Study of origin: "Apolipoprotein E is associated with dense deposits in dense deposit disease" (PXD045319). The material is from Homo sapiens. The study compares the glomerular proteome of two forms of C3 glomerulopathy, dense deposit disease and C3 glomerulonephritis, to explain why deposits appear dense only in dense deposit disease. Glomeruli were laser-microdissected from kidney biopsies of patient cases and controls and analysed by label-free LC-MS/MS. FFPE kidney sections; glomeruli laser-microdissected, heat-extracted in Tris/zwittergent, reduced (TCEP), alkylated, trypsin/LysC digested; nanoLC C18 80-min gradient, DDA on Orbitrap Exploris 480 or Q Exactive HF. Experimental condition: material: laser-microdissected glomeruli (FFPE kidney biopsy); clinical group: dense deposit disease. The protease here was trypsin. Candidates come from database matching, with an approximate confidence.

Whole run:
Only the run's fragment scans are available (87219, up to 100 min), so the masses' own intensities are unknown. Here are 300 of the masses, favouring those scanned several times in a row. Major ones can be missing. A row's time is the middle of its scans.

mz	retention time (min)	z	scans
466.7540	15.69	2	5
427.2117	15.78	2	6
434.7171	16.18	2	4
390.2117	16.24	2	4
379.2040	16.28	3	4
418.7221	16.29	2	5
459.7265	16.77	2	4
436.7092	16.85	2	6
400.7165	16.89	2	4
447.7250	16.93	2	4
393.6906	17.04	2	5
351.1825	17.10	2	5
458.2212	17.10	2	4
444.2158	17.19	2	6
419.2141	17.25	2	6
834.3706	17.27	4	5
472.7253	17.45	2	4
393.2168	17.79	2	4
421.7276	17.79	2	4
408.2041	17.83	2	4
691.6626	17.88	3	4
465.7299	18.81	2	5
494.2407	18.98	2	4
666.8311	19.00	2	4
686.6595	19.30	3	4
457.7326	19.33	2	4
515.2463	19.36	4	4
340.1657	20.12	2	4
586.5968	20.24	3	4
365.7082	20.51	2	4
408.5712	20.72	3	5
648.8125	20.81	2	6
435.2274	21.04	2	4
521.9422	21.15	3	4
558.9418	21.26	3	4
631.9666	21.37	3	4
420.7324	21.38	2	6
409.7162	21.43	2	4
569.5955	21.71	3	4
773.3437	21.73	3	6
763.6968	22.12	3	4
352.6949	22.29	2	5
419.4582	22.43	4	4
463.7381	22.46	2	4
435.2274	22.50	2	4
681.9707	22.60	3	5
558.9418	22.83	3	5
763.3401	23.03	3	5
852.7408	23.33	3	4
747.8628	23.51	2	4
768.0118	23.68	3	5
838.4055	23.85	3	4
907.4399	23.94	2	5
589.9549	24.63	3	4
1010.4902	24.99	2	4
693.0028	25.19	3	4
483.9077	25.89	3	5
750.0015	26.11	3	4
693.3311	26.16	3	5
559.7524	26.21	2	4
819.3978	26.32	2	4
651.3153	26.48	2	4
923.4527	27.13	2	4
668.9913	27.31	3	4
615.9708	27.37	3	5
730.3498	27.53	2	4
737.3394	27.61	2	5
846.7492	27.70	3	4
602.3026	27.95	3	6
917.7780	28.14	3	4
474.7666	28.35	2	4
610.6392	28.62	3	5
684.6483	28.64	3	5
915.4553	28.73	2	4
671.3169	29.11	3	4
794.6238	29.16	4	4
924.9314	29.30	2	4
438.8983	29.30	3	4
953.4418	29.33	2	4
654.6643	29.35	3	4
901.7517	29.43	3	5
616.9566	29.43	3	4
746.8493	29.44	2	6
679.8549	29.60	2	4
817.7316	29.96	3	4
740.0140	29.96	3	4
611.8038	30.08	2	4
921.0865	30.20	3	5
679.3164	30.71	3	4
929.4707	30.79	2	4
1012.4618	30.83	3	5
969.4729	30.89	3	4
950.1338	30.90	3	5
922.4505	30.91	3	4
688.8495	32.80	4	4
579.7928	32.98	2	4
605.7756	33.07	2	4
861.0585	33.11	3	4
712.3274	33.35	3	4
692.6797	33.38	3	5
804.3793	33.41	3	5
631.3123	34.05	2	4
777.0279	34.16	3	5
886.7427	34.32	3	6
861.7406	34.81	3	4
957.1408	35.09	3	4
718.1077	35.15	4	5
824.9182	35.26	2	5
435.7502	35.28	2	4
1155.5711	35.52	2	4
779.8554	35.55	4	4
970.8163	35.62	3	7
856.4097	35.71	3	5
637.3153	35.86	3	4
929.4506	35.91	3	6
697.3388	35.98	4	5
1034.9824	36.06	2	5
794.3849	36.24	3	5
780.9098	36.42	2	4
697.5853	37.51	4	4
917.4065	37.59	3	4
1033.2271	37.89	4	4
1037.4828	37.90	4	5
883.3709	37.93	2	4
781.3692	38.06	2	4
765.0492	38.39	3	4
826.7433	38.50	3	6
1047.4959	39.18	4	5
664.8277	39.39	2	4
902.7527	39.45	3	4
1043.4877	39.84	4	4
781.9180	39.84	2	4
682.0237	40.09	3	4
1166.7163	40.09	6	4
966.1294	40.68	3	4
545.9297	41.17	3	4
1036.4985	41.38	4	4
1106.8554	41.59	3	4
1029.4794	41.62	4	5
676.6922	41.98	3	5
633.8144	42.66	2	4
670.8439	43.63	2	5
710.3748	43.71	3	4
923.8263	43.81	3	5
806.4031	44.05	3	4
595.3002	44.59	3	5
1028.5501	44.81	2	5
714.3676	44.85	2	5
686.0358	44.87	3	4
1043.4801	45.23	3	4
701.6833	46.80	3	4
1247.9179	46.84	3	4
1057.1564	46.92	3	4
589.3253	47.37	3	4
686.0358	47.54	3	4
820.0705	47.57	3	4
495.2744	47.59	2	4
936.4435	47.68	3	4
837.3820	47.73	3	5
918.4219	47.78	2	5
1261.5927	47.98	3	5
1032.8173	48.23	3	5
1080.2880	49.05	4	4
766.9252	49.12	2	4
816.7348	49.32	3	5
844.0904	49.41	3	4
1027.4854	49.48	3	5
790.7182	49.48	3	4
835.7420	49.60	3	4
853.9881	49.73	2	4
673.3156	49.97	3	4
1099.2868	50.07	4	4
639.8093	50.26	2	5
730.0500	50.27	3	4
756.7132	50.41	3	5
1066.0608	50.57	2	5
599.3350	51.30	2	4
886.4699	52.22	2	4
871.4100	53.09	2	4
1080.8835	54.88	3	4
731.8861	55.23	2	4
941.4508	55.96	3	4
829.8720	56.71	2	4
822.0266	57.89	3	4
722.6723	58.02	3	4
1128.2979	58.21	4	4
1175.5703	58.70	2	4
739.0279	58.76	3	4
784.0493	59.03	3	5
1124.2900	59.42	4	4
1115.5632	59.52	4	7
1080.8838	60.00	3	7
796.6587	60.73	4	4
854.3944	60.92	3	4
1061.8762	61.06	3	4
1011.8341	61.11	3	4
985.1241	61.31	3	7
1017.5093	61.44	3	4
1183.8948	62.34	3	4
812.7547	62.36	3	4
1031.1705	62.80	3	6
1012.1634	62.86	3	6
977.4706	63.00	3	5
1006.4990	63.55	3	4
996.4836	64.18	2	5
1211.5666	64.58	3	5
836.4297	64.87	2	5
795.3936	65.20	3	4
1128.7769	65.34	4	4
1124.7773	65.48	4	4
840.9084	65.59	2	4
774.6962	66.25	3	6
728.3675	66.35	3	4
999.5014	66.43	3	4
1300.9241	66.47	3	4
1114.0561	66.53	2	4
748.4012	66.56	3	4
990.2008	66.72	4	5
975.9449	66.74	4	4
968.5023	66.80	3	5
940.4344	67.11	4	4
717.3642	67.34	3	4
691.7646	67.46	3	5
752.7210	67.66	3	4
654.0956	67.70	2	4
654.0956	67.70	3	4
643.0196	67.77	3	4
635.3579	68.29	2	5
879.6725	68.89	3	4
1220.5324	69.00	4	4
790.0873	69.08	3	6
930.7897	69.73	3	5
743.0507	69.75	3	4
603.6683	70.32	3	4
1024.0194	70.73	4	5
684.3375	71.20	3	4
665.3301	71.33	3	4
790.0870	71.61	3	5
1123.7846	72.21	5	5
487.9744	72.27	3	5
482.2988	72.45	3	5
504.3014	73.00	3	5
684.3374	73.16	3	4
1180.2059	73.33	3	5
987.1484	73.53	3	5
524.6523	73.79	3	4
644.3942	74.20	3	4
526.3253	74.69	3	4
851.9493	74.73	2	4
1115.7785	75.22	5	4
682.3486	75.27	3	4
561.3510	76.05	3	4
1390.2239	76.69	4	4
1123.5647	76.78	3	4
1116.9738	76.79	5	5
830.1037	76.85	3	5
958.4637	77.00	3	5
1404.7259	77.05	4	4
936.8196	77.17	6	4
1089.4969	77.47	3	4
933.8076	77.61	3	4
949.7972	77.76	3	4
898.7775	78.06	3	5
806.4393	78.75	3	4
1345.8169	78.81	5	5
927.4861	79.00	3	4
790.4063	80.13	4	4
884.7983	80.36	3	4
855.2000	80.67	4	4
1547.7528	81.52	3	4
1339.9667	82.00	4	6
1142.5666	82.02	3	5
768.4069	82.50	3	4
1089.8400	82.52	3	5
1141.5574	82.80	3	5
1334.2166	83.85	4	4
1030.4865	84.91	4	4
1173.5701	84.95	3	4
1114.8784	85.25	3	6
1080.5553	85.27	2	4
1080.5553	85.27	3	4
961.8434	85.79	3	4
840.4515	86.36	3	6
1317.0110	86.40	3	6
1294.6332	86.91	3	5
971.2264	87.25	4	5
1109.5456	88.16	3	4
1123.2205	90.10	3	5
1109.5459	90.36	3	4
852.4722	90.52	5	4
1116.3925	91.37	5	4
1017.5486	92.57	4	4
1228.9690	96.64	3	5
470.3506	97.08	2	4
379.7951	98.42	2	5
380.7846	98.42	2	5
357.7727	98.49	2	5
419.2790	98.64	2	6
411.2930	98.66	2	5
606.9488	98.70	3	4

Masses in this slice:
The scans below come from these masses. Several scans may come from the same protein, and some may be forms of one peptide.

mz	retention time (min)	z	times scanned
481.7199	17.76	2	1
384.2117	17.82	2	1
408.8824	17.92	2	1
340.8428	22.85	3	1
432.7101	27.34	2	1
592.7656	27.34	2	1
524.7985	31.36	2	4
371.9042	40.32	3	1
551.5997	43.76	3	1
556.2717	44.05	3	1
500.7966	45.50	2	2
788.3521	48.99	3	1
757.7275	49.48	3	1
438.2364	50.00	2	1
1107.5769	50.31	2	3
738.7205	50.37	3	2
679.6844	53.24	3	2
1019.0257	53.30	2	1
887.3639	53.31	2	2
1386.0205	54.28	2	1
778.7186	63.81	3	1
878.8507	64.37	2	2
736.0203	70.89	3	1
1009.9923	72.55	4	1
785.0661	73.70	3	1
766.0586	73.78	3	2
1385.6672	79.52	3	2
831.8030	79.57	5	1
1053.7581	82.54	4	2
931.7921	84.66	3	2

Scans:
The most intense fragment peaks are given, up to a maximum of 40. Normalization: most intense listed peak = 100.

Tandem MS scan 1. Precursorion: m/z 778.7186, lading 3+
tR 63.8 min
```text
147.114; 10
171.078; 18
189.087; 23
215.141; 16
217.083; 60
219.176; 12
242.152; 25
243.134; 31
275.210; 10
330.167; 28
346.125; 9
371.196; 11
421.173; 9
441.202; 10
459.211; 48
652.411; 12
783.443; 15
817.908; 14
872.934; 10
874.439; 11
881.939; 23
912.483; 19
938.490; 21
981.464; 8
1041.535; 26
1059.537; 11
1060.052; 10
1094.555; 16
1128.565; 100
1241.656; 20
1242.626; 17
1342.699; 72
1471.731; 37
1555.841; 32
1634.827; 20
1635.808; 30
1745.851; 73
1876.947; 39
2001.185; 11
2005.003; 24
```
Assigned peaks: y1 (147.114) | y2 (275.210) | y5 (652.411) | y6 (783.443) | y7 (912.483) | y8 (1041.535) | y9 (1128.565) | y10 (1241.656) | y11 (1342.699) | y12 (1471.731) | y13 (1634.827) | y13++ (817.908) | y14++ (881.939) | y15++ (938.490) | y16 (2005.003) | y17++ (1059.537) | b2 (217.083) | b3 (330.167) | b4 (459.211) | y14-NH3 (1745.851) | y14-H2O++ (872.934) | b4-H2O (441.202) | a2 (189.087) | int TL (215.141) | int IQ (242.152) | int LE (243.134) | int SEE (346.125) | int EIQ (371.196) | int QYE (421.173)
Best match: TDLEIQYETLSEEMTYLKK
Confidence in the match: 0.99
Protein: Keratin, type I cytoskeletal 25 (KRT25, Q7Z3Z0) (or a close relative), a common contaminant

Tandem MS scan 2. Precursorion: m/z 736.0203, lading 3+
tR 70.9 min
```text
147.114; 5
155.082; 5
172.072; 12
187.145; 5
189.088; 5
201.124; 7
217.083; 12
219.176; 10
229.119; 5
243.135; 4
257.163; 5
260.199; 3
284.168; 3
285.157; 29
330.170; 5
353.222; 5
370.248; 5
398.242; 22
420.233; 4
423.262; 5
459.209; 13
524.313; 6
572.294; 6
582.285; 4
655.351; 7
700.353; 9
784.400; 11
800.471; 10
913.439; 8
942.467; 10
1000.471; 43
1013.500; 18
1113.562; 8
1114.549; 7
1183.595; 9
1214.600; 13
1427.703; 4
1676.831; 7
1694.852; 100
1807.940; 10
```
Against scan 1, the neutral mass is about 128.09 Da lighter. Shared peaks include that scan's b2, b3, b4 and y1. Moved by the same mass: that scan's y5 to 524.313 (y4 here), y6 to 655.351 (y5 here), y7 to 784.400 (y6 here), y8 to 913.439 (y7 here), y9 to 1000.471 (y8 here).
Assigned peaks: y1 (147.114) | y2 (260.199) | y3 (423.262) | y4 (524.313) | y5 (655.351) | y6 (784.400) | y7 (913.439) | y8 (1000.471) | y9 (1113.562) | y10 (1214.600) | b2 (217.083) | b3 (330.170) | b4 (459.209) | b5 (572.294) | b6 (700.353) | a2 (189.088)
Best match: TDLEIQYETLSEEMTYLK
Confidence in the match: 0.99
Protein: Keratin, type I cytoskeletal 25 (KRT25, Q7Z3Z0) (or a close relative), a common contaminant

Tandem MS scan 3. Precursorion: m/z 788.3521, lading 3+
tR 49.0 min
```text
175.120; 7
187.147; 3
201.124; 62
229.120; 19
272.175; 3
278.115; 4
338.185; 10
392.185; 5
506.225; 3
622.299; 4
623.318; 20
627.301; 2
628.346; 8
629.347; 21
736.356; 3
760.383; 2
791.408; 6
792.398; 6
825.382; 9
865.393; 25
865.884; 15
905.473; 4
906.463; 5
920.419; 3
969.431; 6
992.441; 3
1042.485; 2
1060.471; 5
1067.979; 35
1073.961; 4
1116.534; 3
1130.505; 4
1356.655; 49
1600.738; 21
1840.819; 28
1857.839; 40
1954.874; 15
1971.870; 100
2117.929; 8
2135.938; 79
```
Assigned peaks: y1 (175.120) | y2 (338.185) | y5 (623.318) | y7 (825.382) | y10++ (622.299) | y11 (1356.655) | y12++ (736.356) | y13 (1600.738) | y14++ (865.393) | y15 (1857.839) | y16 (1971.870) | y17++ (1067.979) | b2 (229.120) | b3 (392.185) | b4 (506.225) | b15++ (920.419) | y15-NH3 (1840.819) | y16-NH3 (1954.874) | y17-NH3 (2117.929) | a2 (201.124) | int YN (278.115)
Best match: DIYNQEEDLRFDSDVGEYR
Confidence in the match: 0.99
Protein: HLA class II histocompatibility antigen, DR beta 5 chain (HLA-DRB5, Q30154)

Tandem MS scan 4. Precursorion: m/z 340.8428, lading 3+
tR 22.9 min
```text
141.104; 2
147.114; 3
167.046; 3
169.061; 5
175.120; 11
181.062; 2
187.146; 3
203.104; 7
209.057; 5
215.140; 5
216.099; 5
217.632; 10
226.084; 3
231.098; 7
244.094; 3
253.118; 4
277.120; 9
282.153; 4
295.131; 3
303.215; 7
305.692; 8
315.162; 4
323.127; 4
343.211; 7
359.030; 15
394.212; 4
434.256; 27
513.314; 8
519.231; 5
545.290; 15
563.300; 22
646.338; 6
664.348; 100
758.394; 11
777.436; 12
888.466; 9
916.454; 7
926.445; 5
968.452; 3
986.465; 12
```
Assigned peaks: y1 (175.120) | y2 (303.215) | y3 (434.256) | y3++ (217.632) | y4 (563.300) | y4++ (282.153) | y5 (664.348) | y6 (777.436) | b2 (244.094) | y4-H2O (545.290) | y5-H2O (646.338) | y7-H2O (888.466) | b2-H2O (226.084) | a2 (216.099) | int LT-CO (187.146) | int TE-CO (203.104) | int LT (215.140) | int TE (231.098)
Best match: NELTEMKR
Confidence in the match: 0.99
Protein: Keratin, type I cytoskeletal 25 (KRT25, Q7Z3Z0) (or a close relative), a common contaminant

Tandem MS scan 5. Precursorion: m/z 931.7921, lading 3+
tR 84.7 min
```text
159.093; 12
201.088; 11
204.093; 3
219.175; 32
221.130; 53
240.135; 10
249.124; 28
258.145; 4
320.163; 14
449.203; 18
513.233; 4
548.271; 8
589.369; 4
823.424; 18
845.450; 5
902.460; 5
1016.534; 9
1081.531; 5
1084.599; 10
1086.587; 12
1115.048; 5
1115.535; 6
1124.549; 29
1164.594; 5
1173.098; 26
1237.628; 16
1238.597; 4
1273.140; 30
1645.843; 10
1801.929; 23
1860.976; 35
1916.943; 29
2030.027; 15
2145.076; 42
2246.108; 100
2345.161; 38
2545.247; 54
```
Assigned peaks: y7 (845.450) | y15 (1801.929) | y16 (1916.943) | y17 (2030.027) | y18 (2145.076) | y19 (2246.108) | y20 (2345.161) | y20++ (1173.098) | y21++ (1237.628) | y22 (2545.247) | y22++ (1273.140) | b2 (249.124) | b3 (320.163) | b4 (449.203) | b5 (548.271) | y2-H2O (258.145) | y19-NH3++ (1115.048) | y20-NH3++ (1164.594) | a2 (221.130) | int AE (201.088)
Best match: TFAEVTDLDNEVNNMLK[+14.0157]QLQEAEK
Confidence in the match: 0.30
Also possible: TFAEVTDLDNE[+14.0157]VNNMLKQLQEAEK [0.05]
Protein: Laminin subunit gamma-1 (LAMC1, P11047), if the peptide is right

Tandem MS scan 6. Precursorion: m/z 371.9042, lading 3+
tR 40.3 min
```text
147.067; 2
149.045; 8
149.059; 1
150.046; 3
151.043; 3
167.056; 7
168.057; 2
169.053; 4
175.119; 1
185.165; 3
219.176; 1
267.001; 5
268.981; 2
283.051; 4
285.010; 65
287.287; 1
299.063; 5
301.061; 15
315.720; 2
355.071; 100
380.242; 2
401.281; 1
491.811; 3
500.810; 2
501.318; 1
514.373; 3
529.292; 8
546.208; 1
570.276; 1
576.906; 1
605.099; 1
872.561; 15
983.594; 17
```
Assigned peaks: -
Best match: unknown

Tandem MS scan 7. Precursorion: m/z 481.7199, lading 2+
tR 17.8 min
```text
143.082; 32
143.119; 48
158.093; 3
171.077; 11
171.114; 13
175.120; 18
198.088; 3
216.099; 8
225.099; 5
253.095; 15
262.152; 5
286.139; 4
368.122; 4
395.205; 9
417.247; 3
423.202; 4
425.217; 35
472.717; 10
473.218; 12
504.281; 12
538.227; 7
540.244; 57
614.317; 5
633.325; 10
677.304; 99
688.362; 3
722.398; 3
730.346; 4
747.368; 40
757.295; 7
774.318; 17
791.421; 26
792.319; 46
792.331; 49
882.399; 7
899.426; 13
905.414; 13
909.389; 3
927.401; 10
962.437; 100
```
Assigned peaks: y1 (175.120) | y2 (262.152) | y3 (425.217) | y4 (540.244) | y5 (677.304) | y6 (792.331) | y7 (905.414) | b2 (171.114) | b3 (286.139) | b4 (423.202) | b5 (538.227) | y1-NH3 (158.093) | y6-H2O (774.318) | a2 (143.119) | a4 (395.205) | p-H2O++ (472.717) | p (962.437) | int DH-CO (225.099) | int DH (253.095) | int DHD (368.122) | p-H2O++ isotope (473.218)
Best match: GLDHDYSR
Confidence in the match: 0.99
Protein: Keratin, type I cytoskeletal 25 (KRT25, Q7Z3Z0) (or a close relative), a common contaminant

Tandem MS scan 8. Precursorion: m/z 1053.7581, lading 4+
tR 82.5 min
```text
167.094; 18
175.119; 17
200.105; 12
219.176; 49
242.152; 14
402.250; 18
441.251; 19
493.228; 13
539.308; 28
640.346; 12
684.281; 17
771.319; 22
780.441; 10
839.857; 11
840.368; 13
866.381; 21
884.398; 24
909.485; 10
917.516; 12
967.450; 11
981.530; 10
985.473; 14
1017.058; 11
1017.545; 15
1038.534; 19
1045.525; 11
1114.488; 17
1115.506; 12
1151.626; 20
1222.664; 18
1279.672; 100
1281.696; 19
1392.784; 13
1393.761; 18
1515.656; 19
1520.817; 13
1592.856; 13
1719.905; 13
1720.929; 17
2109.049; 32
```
Assigned peaks: y1 (175.119) | y3 (402.250) | y4 (539.308) | y6 (780.441) | y7 (909.485) | y8 (1038.534) | y9 (1151.626) | y10 (1222.664) | y11 (1279.672) | y11++ (640.346) | y12 (1392.784) | y13 (1520.817) | y15 (1719.905) | b5 (684.281) | b6 (771.319) | b7 (884.398) | b8++ (493.228) | b9 (1114.488) | b7-H2O (866.381) | b8-H2O (967.450) | a1 (167.094) | int AQ (200.105) | int QL (242.152) | int QLAQ (441.251)
Best match: [+57.0215]-HSLEC[+57.0215]SLTETESNYC[+57.0215]AQLAQIQAQIGALEEQLHQVR
Confidence in the match: 0.25
Also possible: H[+57.0215]SLEC[+57.0215]SLTETESNYC[+57.0215]AQLAQIQAQIGALEEQLHQVR [0.10]
Protein: Keratin, type I cytoskeletal 25 (KRT25, Q7Z3Z0) (or a close relative), a common contaminant, if the peptide is right

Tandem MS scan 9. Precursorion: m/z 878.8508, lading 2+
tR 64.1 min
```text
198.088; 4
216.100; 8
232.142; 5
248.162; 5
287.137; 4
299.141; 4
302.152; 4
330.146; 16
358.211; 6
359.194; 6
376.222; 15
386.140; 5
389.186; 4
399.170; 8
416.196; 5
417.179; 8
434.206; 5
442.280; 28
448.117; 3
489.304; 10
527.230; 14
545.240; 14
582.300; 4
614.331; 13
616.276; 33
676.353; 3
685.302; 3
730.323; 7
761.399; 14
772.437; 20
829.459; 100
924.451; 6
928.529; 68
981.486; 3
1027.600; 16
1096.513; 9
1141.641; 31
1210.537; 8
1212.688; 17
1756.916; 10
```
Assigned peaks: y2 (232.142) | y4 (442.280) | y6 (614.331) | y7 (761.399) | y9 (981.486) | y10 (1096.513) | b3 (386.140)
Best match: C[+39.9949]ELC[+57.0215]DDGYFGDPLGR
Confidence in the match: 0.70
Protein: Laminin subunit gamma-1 (LAMC1, P11047), if the peptide is right

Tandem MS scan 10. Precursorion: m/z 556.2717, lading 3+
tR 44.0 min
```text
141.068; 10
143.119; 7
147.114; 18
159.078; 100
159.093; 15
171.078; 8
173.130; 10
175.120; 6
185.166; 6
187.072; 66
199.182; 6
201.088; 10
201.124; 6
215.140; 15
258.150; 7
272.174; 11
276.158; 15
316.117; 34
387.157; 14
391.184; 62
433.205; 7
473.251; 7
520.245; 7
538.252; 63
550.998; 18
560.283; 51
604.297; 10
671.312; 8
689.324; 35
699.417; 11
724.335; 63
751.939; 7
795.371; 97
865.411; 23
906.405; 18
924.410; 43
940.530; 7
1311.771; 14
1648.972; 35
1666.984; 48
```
Assigned peaks: y1 (175.120) | y2 (272.174) | y4 (473.251) | y5 (560.283) | y6 (689.324) | b5 (604.297) | b7 (865.411) | b7++ (433.205) | y6-H2O (671.312)
Best match: C[+57.0215]K[+14.0157]PGFFNLESSNPR
Confidence in the match: 0.85
Protein: Laminin subunit gamma-1 (LAMC1, P11047)

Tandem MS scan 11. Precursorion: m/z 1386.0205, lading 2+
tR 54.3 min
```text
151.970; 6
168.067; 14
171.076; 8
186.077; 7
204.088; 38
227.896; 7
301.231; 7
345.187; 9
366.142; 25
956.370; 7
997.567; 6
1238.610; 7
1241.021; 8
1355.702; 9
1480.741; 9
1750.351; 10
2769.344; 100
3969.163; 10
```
Assigned peaks: -
Best match: none found

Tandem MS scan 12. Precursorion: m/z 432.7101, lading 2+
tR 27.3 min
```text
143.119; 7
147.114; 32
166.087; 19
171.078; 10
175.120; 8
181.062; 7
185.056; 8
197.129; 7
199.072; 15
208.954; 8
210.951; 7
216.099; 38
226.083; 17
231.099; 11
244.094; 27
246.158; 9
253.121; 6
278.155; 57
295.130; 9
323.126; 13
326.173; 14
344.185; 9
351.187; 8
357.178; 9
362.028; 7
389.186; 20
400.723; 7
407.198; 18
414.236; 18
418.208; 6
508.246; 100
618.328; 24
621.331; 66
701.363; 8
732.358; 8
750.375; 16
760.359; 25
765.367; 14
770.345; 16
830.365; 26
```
Against scan 4, the neutral mass is about 156.10 Da lighter. Recurring here: that scan's b2. Shifted by that mass: that scan's y2 to 147.114 (y1 here), y3 to 278.155 (y2 here), y4 to 407.198 (y3 here), y5 to 508.246 (y4 here), y6 to 621.331 (y5 here).
Assigned peaks: y1 (147.114) | y2 (278.155) | y3 (407.198) | y4 (508.246) | y5 (621.331) | y6 (750.375) | b2 (244.094) | b3 (357.178) | y3-H2O (389.186) | y6-H2O (732.358) | b2-H2O (226.083) | a2 (216.099) | int TE (231.099) | int ELT-H2O (326.173) | int ELT (344.185)
Best match: NELTEMK
Confidence in the match: 0.99
Protein: Keratin, type I cytoskeletal 25 (KRT25, Q7Z3Z0) (or a close relative), a common contaminant

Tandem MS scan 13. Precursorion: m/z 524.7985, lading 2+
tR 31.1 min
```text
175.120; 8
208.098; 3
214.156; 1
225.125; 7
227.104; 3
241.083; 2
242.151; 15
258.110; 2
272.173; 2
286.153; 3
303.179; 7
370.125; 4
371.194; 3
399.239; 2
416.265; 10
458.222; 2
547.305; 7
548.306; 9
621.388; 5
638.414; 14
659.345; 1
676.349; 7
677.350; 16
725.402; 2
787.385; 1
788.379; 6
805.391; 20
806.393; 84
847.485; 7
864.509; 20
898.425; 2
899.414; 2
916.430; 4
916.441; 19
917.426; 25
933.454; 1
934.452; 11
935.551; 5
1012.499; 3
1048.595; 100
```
Assigned peaks: y1 (175.120) | y2 (272.173) | y5 (638.414) | y7 (864.509) | y8 (935.551) | y5-NH3 (621.388) | y7-NH3 (847.485) | p (1048.595)
Best match: [+42.0106]-AAPEPLRPR
Confidence in the match: 0.90
Protein: Na(+)/H(+) exchange regulatory cofactor NHE-RF2 (NHERF2, Q15599)
Apparently also in the isolation window: LQEEMLQR [z=2] - b2 (242.151) | y2 (303.179) | b3 (371.194) | y3 (416.265) | y4 (547.305) | y5 (676.349) | y6 (805.391) | y7 (933.454)

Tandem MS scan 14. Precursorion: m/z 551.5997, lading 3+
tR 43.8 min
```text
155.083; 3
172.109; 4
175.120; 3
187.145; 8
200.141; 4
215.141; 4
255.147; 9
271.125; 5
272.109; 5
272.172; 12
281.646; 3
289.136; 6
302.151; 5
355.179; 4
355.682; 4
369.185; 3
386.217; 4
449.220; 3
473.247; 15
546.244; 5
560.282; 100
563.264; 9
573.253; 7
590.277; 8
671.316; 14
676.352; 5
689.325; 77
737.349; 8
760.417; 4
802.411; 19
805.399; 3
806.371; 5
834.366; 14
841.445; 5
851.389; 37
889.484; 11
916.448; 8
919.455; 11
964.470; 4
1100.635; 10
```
Compared with scan 10, this peptide measures about 14.02 Da lighter. Shared peaks include that scan's y1, y2, y4, y5 and y6. Shifted by that mass: scan 10's b5 to 590.277, b7 to 851.389.
Assigned peaks: y1 (175.120) | y2 (272.172) | y3 (386.217) | y4 (473.247) | y5 (560.282) | y6 (689.325) | y7 (802.411) | y8 (916.448) | b2 (289.136) | b5 (590.277) | b6 (737.349) | b7 (851.389) | b8 (964.470) | y2-NH3 (255.147) | y3-NH3 (369.185) | y6-H2O (671.316) | b2-H2O (271.125) | b2-NH3 (272.109) | b5-NH3 (573.253) | b7-NH3 (834.366) | int PG (155.083) | int PGF (302.151) | int PGFF (449.220) | int PGFFN (563.264) | int PGFFNL (676.352)
Best match: C[+57.0215]KPGFFNLESSNPR
Confidence in the match: 0.99
Protein: Laminin subunit gamma-1 (LAMC1, P11047)

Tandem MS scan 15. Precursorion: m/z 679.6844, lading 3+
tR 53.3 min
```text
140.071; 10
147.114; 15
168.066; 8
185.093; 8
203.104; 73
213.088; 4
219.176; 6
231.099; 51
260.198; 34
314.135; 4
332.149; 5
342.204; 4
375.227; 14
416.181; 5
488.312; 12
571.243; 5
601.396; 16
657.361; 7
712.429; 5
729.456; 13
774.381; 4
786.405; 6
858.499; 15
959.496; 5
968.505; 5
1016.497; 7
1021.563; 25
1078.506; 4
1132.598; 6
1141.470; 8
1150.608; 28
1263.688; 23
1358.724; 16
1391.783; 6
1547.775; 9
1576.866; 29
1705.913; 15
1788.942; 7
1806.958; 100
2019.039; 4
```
Assigned peaks: y1 (147.114) | y2 (260.198) | y3 (375.227) | y4 (488.312) | y5 (601.396) | y6 (729.456) | y7 (858.499) | y8 (1021.563) | y9 (1150.608) | y10 (1263.688) | y11 (1391.783) | y13 (1576.866) | y14 (1705.913) | y15 (1806.958) | y16++ (968.505) | b2 (231.099) | b3 (332.149) | b9 (1016.497) | y6-NH3 (712.429) | y9-H2O (1132.598) | y15-H2O (1788.942) | y16-H2O++ (959.496) | b2-H2O (213.088) | b3-H2O (314.135) | a2 (203.104) | int LLD (342.204) | int TEGQ (416.181)
Best match: TETEGQKLEYEQLLDIK
Confidence in the match: 0.99
Protein: Keratin, type I cytoskeletal 25 (KRT25, Q7Z3Z0) (or a close relative), a common contaminant

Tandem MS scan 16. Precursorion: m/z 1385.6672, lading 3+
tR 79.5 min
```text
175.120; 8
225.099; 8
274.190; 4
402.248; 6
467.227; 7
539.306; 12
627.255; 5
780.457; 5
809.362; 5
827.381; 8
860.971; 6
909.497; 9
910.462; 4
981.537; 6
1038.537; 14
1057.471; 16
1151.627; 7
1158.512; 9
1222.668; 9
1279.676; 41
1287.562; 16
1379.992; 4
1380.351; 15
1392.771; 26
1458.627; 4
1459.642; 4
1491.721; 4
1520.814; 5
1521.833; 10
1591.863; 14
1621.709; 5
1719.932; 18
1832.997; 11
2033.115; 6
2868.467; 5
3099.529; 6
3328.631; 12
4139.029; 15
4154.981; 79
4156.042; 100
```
Assigned peaks: y1 (175.120) | y2 (274.190) | y3 (402.248) | y4 (539.306) | y6 (780.457) | y7 (909.497) | y8 (1038.537) | y9 (1151.627) | y10 (1222.668) | y11 (1279.676) | y12 (1392.771) | y13 (1520.814) | y14 (1591.863) | y15 (1719.932) | y16 (1832.997) | y25 (2868.467) | y29 (3328.631) | b2 (225.099) | b4 (467.227) | b5 (627.255) | b7 (827.381) | b9 (1057.471) | b10 (1158.512) | b11 (1287.562) | b7-H2O (809.362) | b28-H2O (3099.529) | p-NH3+++ (1379.992)
Best match: HSLEC[+57.0215]SLTETESNYC[+57.0215]AQLAQIQAQIGALEEQLHQVR
Confidence in the match: 0.99
Protein: Keratin, type I cytoskeletal 25 (KRT25, Q7Z3Z0) (or a close relative), a common contaminant

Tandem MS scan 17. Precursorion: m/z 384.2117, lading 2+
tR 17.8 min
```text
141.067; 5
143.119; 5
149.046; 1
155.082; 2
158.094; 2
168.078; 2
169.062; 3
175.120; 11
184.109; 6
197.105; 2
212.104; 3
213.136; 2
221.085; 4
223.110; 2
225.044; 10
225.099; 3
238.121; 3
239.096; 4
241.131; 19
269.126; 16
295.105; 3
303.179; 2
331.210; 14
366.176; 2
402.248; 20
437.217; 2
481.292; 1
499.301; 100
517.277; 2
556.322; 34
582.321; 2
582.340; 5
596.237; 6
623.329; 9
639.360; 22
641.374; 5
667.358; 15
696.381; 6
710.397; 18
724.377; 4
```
Assigned peaks: y1 (175.120) | y2 (303.179) | y3 (402.248) | y4 (499.301) | y5 (556.322) | y7 (710.397) | b3 (212.104) | b4 (269.126) | b5 (366.176) | y1-NH3 (158.094) | y4-H2O (481.292) | a3 (184.109) | a4 (241.131) | int GP (155.082)
Best match: GGPGPVQR
Confidence in the match: 0.75
Also possible: PNGPNLR [0.15]; GPGPGVGAR [0.10]
Protein: OTU domain-containing protein 7A (OTUD7A, Q8TE49), if the peptide is right

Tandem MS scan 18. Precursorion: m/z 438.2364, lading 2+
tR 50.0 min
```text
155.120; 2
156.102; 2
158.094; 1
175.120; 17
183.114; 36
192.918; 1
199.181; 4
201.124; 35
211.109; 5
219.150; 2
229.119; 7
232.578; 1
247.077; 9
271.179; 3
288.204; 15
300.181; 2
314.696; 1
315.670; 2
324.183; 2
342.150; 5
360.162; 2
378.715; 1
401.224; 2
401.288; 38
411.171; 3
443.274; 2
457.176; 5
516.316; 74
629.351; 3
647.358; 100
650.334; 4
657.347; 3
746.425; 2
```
Assigned peaks: y1 (175.120) | y2 (288.204) | y3 (401.288) | y4 (516.316) | y5 (647.358) | y5++ (324.183) | y6 (746.425) | b2 (229.119) | b3 (360.162) | y1-NH3 (158.094) | y2-NH3 (271.179) | y5-H2O (629.351) | y5-NH3++ (315.670) | b2-H2O (211.109) | b3-H2O (342.150) | b4-H2O (457.176) | a2 (201.124) | int MD (247.077)
Best match: EVMDLLR
Confidence in the match: 0.99
Protein: Laminin subunit gamma-1 (LAMC1, P11047)

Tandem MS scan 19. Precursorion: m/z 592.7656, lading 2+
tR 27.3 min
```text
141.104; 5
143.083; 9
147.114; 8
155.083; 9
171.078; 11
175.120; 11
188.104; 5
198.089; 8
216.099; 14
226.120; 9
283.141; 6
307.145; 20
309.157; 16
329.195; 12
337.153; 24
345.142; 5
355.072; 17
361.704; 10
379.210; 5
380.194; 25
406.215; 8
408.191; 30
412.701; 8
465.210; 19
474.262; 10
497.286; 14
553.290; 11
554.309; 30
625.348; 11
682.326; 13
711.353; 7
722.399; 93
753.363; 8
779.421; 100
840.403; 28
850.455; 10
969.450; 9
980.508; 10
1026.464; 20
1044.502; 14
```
Assigned peaks: y1 (147.114) | y2 (307.145) | y3 (406.215) | y4 (553.290) | y5 (682.326) | y6 (753.363) | y7 (840.403) | y8 (969.450) | y9 (1026.464) | b2 (216.099) | b3 (345.142) | b2-H2O (198.089) | a2 (188.104)
Best match: [+57.0215]-TGESAEFVC[+57.0215]K
Confidence in the match: 0.85
Protein: Complement factor H-related protein 1 (CFHR1, Q03591)

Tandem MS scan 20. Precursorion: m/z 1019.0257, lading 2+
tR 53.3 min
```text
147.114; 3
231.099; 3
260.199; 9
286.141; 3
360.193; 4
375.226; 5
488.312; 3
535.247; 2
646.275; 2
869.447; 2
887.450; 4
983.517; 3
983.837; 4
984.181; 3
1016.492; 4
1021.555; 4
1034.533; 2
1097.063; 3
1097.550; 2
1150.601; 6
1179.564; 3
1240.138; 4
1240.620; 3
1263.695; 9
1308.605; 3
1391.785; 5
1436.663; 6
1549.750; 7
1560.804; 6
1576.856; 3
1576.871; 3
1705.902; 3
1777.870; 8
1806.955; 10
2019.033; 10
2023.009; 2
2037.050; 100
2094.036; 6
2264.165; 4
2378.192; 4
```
Same neutral mass as scan 15, in a different charge state and at about the same time. The peaks in common include that scan's y4, y8, y9, y10, y11, y13, y14 and y15.
Assigned peaks: y1 (147.114) | y2 (260.199) | y3 (375.226) | y4 (488.312) | y8 (1021.555) | y9 (1150.601) | y10 (1263.695) | y11 (1391.785) | y13 (1576.856) | y14 (1705.902) | y15 (1806.955) | b2 (231.099) | b6 (646.275) | b8 (887.450) | b9 (1016.492) | b10 (1179.564) | b11 (1308.605) | b12 (1436.663) | b13 (1549.750) | b15 (1777.870) | b8-H2O (869.447) | p (2037.050) | int LEYE (535.247)
Best match: TETEGQKLEYEQLLDIK
Confidence in the match: 0.99
Protein: Keratin, type I cytoskeletal 25 (KRT25, Q7Z3Z0) (or a close relative), a common contaminant

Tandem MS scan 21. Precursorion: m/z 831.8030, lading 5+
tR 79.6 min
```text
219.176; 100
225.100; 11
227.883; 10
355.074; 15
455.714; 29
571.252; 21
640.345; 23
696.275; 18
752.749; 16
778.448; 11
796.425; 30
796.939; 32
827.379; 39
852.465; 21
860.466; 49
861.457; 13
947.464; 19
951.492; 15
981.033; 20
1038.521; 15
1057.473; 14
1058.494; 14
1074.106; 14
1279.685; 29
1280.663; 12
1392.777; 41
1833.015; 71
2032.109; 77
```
Same neutral mass as scan 16, in a different charge state and at about the same time. Shared peaks include scan 16's b2, b7, b9, y11, y12 and y16.
Assigned peaks: y11 (1279.685) | y11++ (640.345) | y12 (1392.777) | y15++ (860.466) | y16 (1833.015) | y17++ (981.033) | y18 (2032.109) | b2 (225.100) | b7 (827.379) | b9 (1057.473) | b6-H2O (696.275) | b8-H2O++ (455.714)
Best match: HSLEC[+57.0215]SLTETESNYC[+57.0215]AQLAQIQAQIGALEEQLHQVR
Confidence in the match: 0.90
Protein: Keratin, type I cytoskeletal 25 (KRT25, Q7Z3Z0) (or a close relative), a common contaminant

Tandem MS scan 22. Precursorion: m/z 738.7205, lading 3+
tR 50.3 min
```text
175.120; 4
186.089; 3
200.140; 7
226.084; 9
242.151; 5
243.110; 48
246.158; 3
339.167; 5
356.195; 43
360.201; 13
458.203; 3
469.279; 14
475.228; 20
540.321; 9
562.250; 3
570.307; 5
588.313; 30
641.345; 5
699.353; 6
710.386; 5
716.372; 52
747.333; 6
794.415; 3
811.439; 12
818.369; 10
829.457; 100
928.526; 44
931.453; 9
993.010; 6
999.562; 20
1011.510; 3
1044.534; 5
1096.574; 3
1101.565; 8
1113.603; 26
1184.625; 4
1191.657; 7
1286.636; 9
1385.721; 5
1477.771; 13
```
Assigned peaks: y1 (175.120) | y2 (246.158) | y3 (360.201) | y4 (475.228) | y5 (588.313) | y6 (716.372) | y8 (928.526) | y9 (999.562) | y10 (1113.603) | y15++ (794.415) | b2 (243.110) | b3 (356.195) | b4 (469.279) | b5 (540.321) | b8 (829.457) | b11 (1101.565) | b13 (1286.636) | b14 (1385.721) | y4-NH3 (458.203) | y5-H2O (570.307) | y6-NH3 (699.353) | y10-NH3 (1096.574) | b2-NH3 (226.084) | b3-NH3 (339.167) | b7-H2O (710.386) | b8-H2O (811.439) | int NA (186.089) | int QI (242.151)
Best match: NQIIASTTSNANAVLQIDNAR
Confidence in the match: 0.99
Protein: Keratin, type I cytoskeletal 25 (KRT25, Q7Z3Z0) (or a close relative), a common contaminant

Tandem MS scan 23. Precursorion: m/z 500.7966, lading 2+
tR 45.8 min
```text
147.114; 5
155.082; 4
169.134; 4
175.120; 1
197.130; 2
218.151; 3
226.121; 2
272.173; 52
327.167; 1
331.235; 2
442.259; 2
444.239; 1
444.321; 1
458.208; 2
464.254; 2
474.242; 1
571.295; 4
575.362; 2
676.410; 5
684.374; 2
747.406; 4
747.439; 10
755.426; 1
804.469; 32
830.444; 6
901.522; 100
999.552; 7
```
Assigned peaks: y1 (147.114) | y2 (218.151) | y3 (331.235) | y4 (444.321) | y5 (575.362) | y6 (676.410) | y8 (804.469) | y9 (901.522) | b2 (197.130) | y9-H2O++ (442.259) | a2 (169.134) | int PG (155.082) | int PGA (226.121) | int PGAT (327.167) | int PGATM (458.208) | int PGATML (571.295)
Best match: VPGATMLLAK
Confidence in the match: 0.99
Protein: Methylmalonate-semialdehyde/malonate-semialdehyde dehydrogenase [acylating], mitochondrial (ALDH6A1, Q02252)

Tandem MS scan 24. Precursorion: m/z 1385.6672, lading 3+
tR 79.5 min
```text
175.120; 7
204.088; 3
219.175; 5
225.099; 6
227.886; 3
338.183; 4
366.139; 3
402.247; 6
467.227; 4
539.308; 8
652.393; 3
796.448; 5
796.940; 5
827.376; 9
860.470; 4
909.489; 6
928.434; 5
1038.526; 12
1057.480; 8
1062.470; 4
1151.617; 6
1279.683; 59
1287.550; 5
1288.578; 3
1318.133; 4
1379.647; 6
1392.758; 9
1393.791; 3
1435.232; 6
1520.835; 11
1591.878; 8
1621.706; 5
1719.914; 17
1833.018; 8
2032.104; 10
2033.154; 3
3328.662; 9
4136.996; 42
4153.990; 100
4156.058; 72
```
The same precursor as scan 16 and at about the same time. Shared peaks include scan 16's y9, y11, y12, y13, y14, y15, y16 and y29.
Assigned peaks: y1 (175.120) | y3 (402.247) | y4 (539.308) | y5 (652.393) | y7 (909.489) | y8 (1038.526) | y9 (1151.617) | y11 (1279.683) | y12 (1392.758) | y13 (1520.835) | y14 (1591.878) | y14++ (796.448) | y15 (1719.914) | y15++ (860.470) | y16 (1833.018) | y18 (2032.104) | y29 (3328.662) | b2 (225.099) | b3 (338.183) | b4 (467.227) | b7 (827.376) | b8 (928.434) | b9 (1057.480) | b11 (1287.550) | b18++ (1062.470) | p-H2O+++ (1379.647)
Best match: HSLEC[+57.0215]SLTETESNYC[+57.0215]AQLAQIQAQIGALEEQLHQVR
Confidence in the match: 0.99
Protein: Keratin, type I cytoskeletal 25 (KRT25, Q7Z3Z0) (or a close relative), a common contaminant

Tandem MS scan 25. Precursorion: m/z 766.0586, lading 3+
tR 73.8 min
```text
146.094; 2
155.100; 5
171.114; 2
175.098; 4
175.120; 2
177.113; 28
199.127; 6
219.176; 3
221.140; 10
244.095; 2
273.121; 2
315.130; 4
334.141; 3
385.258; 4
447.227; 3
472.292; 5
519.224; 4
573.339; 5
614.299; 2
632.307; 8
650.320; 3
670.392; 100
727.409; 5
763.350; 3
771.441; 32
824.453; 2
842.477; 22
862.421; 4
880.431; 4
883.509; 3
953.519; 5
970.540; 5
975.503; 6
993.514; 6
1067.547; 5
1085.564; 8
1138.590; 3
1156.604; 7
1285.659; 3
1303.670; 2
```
Assigned peaks: y1 (175.120) | y3 (385.258) | y4 (472.292) | y5 (573.339) | y6 (670.392) | y7 (771.441) | y8 (842.477) | y9 (970.540) | y10 (1085.564) | y11 (1156.604) | y12 (1303.670) | b4 (273.121) | b7 (650.320) | b9 (880.431) | b10 (993.514) | y9-NH3 (953.519) | y10-H2O (1067.547) | y11-H2O (1138.590) | y12-H2O (1285.659) | b6-H2O (519.224) | b7-H2O (632.307) | b8-H2O (763.350) | b9-H2O (862.421) | b10-H2O (975.503) | int DQ (244.095) | int ADQ (315.130) | int FAD (334.141) | int LFAD (447.227)
Best match: GAGSYTIMVLFADQATPTSPIR
Confidence in the match: 0.99
Protein: Filamin-A (FLNA, P21333)

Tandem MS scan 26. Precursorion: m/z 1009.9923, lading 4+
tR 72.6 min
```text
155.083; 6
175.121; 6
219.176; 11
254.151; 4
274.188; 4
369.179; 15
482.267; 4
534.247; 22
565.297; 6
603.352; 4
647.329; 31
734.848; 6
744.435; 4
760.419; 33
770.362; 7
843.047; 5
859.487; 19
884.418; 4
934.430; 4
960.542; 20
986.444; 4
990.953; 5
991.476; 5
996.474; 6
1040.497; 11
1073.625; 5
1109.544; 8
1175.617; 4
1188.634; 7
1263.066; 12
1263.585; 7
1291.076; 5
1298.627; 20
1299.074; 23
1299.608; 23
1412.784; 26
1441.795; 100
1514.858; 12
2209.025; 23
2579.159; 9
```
Assigned peaks: y1 (175.121) | y4 (534.247) | y5 (647.329) | y6 (760.419) | y7 (859.487) | y8 (960.542) | y9 (1073.625) | y10 (1188.634) | y13 (1441.795) | b8 (996.474) | b9 (1109.544) | b12++ (734.848) | b13++ (770.362) | b16++ (884.418) | b18++ (990.953) | b19++ (1040.497) | b20 (2209.025) | b23++ (1263.066) | b24-NH3 (2579.159) | int PG (155.083) | int PGV (254.151) | int PGVD (369.179) | int PGVDL (482.267)
Best match: NHKEEMQVLQC[+57.0215]AAGGNVNVEMNAAPGVDLTVLLNNMR
Confidence in the match: 0.90
Protein: Keratin, type I cytoskeletal 25 (KRT25, Q7Z3Z0) (or a close relative), a common contaminant

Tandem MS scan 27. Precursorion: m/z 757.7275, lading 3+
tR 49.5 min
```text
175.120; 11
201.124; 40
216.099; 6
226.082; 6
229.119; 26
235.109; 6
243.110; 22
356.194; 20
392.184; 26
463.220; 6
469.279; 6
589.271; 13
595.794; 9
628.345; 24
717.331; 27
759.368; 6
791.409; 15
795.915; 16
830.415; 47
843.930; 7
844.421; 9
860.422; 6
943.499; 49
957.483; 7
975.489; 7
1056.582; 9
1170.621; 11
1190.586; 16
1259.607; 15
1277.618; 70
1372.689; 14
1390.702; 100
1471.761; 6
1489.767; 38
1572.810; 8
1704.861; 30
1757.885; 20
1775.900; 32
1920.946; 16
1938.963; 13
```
Assigned peaks: y1 (175.120) | y9 (1056.582) | y10 (1170.621) | b2 (243.110) | b3 (356.194) | b4 (469.279) | b2-NH3 (226.082)
Best match: NQIIASTTSNANAVLQID[+57.0215]NAR
Confidence in the match: 0.35
Protein: Keratin, type I cytoskeletal 25 (KRT25, Q7Z3Z0) (or a close relative), a common contaminant, if the peptide is right

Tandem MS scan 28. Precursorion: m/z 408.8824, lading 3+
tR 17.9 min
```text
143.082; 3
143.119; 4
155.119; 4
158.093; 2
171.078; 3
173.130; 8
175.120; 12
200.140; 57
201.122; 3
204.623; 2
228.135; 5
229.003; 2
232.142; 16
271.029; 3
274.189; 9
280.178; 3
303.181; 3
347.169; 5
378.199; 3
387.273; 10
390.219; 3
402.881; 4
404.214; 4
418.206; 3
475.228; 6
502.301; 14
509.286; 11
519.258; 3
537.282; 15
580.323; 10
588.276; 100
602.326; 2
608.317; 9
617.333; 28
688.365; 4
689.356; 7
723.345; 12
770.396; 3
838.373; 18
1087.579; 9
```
Assigned peaks: y1 (175.120) | y2 (274.189) | y3 (387.273) | y4 (502.301) | y5 (617.333) | y6 (688.365) | y9 (1087.579) | b2 (280.178) | b3++ (204.623) | b4 (537.282) | b5 (608.317) | b6 (723.345) | b7 (838.373) | y1-NH3 (158.093) | a4 (509.286) | a5 (580.323) | p-H2O+++ (402.881)
Best match: HK[+14.0157]QEADDIVR
Confidence in the match: 0.90
Protein: Laminin subunit gamma-1 (LAMC1, P11047)

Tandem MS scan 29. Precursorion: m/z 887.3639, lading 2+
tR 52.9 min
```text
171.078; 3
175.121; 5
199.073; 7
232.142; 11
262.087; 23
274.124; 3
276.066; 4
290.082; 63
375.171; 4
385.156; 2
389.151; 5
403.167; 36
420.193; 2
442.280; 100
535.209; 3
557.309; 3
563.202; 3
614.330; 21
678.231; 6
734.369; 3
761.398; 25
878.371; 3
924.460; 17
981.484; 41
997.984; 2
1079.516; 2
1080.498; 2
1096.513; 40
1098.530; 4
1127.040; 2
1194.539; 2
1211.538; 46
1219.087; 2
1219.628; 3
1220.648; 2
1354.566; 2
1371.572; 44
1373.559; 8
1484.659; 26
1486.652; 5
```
Assigned peaks: y1 (175.121) | y2 (232.142) | y4 (442.280) | y5 (557.309) | y6 (614.330) | y7 (761.398) | y8 (924.460) | y9 (981.484) | y10 (1096.513) | y11 (1211.538) | y12 (1371.572) | y13 (1484.659) | b2 (290.082) | b3 (403.167) | b4 (563.202) | b5 (678.231) | b3-H2O (385.156) | a2 (262.087) | a3 (375.171) | p-H2O++ (878.371) | int LC[+57.0215] (274.124) | int C[+57.0215]D (276.066) | int LC[+57.0215]D (389.151)
Best match: C[+57.0215]ELC[+57.0215]DDGYFGDPLGR
Confidence in the match: 0.99
Protein: Laminin subunit gamma-1 (LAMC1, P11047)

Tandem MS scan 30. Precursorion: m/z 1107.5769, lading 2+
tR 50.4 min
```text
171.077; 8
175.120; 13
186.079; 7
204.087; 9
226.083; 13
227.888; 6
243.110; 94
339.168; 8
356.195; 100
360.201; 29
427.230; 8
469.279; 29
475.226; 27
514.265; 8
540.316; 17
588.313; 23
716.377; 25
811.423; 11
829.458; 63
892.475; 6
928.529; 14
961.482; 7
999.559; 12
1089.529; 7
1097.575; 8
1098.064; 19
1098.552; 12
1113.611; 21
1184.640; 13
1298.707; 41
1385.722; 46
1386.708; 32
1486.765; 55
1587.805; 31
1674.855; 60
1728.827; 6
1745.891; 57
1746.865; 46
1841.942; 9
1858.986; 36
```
The same neutral mass as scan 22, at another charge and at about the same time. The peaks in common include that scan's y1, y3, y4, y5, y6, y8, y9 and y10.
Assigned peaks: y1 (175.120) | y3 (360.201) | y4 (475.226) | y5 (588.313) | y6 (716.377) | y7 (829.458) | y8 (928.529) | y9 (999.559) | y10 (1113.611) | y11 (1184.640) | y12 (1298.707) | y14 (1486.765) | y15 (1587.805) | y16 (1674.855) | y17 (1745.891) | y18 (1858.986) | b2 (243.110) | b3 (356.195) | b4 (469.279) | b5 (540.316) | b14 (1385.722) | y18-NH3 (1841.942) | b2-NH3 (226.083) | b3-NH3 (339.168) | b8-H2O (811.423)
Best match: NQIIASTTSNANAVLQIDNAR
Confidence in the match: 0.99
Protein: Keratin, type I cytoskeletal 25 (KRT25, Q7Z3Z0) (or a close relative), a common contaminant

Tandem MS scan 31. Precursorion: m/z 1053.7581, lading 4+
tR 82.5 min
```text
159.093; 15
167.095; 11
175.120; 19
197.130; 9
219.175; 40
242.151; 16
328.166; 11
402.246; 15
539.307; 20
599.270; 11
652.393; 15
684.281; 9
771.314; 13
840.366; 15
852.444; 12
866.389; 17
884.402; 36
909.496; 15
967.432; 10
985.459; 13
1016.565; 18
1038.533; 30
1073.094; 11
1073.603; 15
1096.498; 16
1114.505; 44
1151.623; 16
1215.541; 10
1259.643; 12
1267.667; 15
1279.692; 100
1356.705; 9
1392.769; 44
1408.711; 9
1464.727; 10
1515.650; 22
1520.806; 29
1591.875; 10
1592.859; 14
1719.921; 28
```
Assigned peaks: y1 (175.120) | y3 (402.246) | y4 (539.307) | y5 (652.393) | y7 (909.496) | y8 (1038.533) | y9 (1151.623) | y11 (1279.692) | y12 (1392.769) | y13 (1520.806) | y14 (1591.875) | y15 (1719.921) | y18++ (1016.565) | y19++ (1073.094) | b5 (684.281) | b6 (771.314) | b7 (884.402) | b8 (985.459) | b9 (1114.505) | b10 (1215.541) | b7-H2O (866.389) | b8-H2O (967.432) | b9-H2O (1096.498) | b10-H2O++ (599.270) | a1 (167.095) | int QL (242.151) | int QAQ (328.166) | y19++ isotope (1073.603)
Best match: H[+57.0215]SLEC[+57.0215]SLTETESNYC[+57.0215]AQLAQIQAQIGALEEQLHQVR
Confidence in the match: 0.40
Also possible: [+57.0215]-HSLEC[+57.0215]SLTETESNYC[+57.0215]AQLAQIQAQIGALEEQLHQVR [0.25]; HSLE[+57.0215]C[+57.0215]SLTETESNYC[+57.0215]AQLAQIQAQIGALEEQLHQVR [0.05]
Protein: Keratin, type I cytoskeletal 25 (KRT25, Q7Z3Z0) (or a close relative), a common contaminant, if the peptide is right

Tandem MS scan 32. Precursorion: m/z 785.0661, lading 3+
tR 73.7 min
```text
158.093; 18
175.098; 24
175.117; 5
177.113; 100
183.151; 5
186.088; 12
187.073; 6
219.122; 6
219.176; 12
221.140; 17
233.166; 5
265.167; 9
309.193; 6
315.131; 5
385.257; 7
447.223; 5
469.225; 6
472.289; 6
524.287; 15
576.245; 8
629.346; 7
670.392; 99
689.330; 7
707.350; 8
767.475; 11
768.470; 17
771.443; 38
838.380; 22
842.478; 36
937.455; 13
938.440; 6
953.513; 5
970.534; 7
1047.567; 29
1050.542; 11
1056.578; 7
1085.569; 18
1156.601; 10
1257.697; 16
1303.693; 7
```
Against scan 25, the neutral mass is about 57.02 Da heavier. Shared peaks include scan 25's y4, y6, y7, y8, y9, y10, y11 and y12. Shifted by that mass: scan 25's b7 to 707.350, b9 to 937.455, b10 to 1050.542.
Assigned peaks: y1 (175.117) | y3 (385.257) | y4 (472.289) | y6 (670.392) | y7 (771.443) | y8 (842.478) | y9 (970.534) | y10 (1085.569) | y11 (1156.601) | y12 (1303.693) | b2 (186.088) | b7 (707.350) | b8 (838.380) | b9 (937.455) | b10 (1050.542) | y9-NH3 (953.513) | b6-H2O (576.245) | b7-H2O (689.330) | a2 (158.093) | int AD (187.073) | int ADQ (315.131) | int LFAD (447.223)
Best match: [+57.0215]-GAGSYTIMVLFADQATPTSPIR
Confidence in the match: 0.55
Protein: Filamin-A (FLNA, P21333), if the peptide is right

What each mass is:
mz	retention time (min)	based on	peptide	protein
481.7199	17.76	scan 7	GLDHDYSR	KRT25 (or a close relative), a contaminant
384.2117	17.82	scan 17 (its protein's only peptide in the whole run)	GGPGPVQR (uncertain)	OTUD7A, if the peptide is right (rests on one peptide)
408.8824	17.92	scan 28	HK[+14.0157]QEADDIVR	LAMC1
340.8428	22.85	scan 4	NELTEMKR	KRT25 (or a close relative), a contaminant
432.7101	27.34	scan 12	NELTEMK	KRT25 (or a close relative), a contaminant
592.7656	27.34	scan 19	[+57.0215]-TGESAEFVC[+57.0215]K	CFHR1
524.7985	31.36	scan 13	[+42.0106]-AAPEPLRPR	NHERF2
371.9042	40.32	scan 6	no label	-
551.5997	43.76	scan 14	C[+57.0215]KPGFFNLESSNPR	LAMC1
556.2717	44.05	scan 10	C[+57.0215]K[+14.0157]PGFFNLESSNPR	LAMC1
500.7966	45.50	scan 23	VPGATMLLAK	ALDH6A1
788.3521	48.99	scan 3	DIYNQEEDLRFDSDVGEYR	HLA-DRB5
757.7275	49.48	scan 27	NQIIASTTSNANAVLQID[+57.0215]NAR (only a guess)	KRT25 (or a close relative), a contaminant, if the peptide is right
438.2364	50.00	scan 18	EVMDLLR	LAMC1
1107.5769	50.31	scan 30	NQIIASTTSNANAVLQIDNAR	KRT25 (or a close relative), a contaminant
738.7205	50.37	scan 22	NQIIASTTSNANAVLQIDNAR	KRT25 (or a close relative), a contaminant
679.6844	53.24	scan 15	TETEGQKLEYEQLLDIK	KRT25 (or a close relative), a contaminant
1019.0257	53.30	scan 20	TETEGQKLEYEQLLDIK	KRT25 (or a close relative), a contaminant
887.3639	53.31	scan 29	C[+57.0215]ELC[+57.0215]DDGYFGDPLGR	LAMC1
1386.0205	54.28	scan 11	no label	-
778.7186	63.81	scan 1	TDLEIQYETLSEEMTYLKK	KRT25 (or a close relative), a contaminant
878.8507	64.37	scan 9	C[+39.9949]ELC[+57.0215]DDGYFGDPLGR (uncertain)	LAMC1, if the peptide is right
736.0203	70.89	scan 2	TDLEIQYETLSEEMTYLK	KRT25 (or a close relative), a contaminant
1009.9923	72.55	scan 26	NHKEEMQVLQC[+57.0215]AAGGNVNVEMNAAPGVDLTVLLNNMR	KRT25 (or a close relative), a contaminant
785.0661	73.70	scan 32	[+57.0215]-GAGSYTIMVLFADQATPTSPIR (uncertain)	FLNA, if the peptide is right
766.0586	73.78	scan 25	GAGSYTIMVLFADQATPTSPIR	FLNA
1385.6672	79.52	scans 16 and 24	HSLEC[+57.0215]SLTETESNYC[+57.0215]AQLAQIQAQIGALEEQLHQVR	KRT25 (or a close relative), a contaminant
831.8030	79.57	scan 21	HSLEC[+57.0215]SLTETESNYC[+57.0215]AQLAQIQAQIGALEEQLHQVR	KRT25 (or a close relative), a contaminant
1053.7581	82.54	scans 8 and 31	H[+57.0215]SLEC[+57.0215]SLTETESNYC[+57.0215]AQLAQIQAQIGALEEQLHQVR (only a guess)	KRT25 (or a close relative), a contaminant, if the peptide is right
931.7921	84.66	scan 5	TFAEVTDLDNEVNNMLK[+14.0157]QLQEAEK (only a guess)	LAMC1, if the peptide is right

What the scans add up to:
- Scans 1, 2, 4, 7, 12, 15, 16, 20, 21, 22, 24, 26 and 30: 9 peptides of Keratin, type I cytoskeletal 25 (KRT25, Q7Z3Z0), a common contaminant. These scans cover residues 125-132, 142-162, 201-256, 297-304 and 321-373 of its 450 residues. 3 of the peptides could also come from a close relative. Scans 8, 27 and 31 may belong here too.
- Scans 10, 14, 18, 28 and 29: 4 peptides of Laminin subunit gamma-1 (LAMC1, P11047). These scans cover residues 477-490, 804-818, 1081-1087 and 1190-1199 of its 1609 residues. Scans 5 and 9 may belong here too.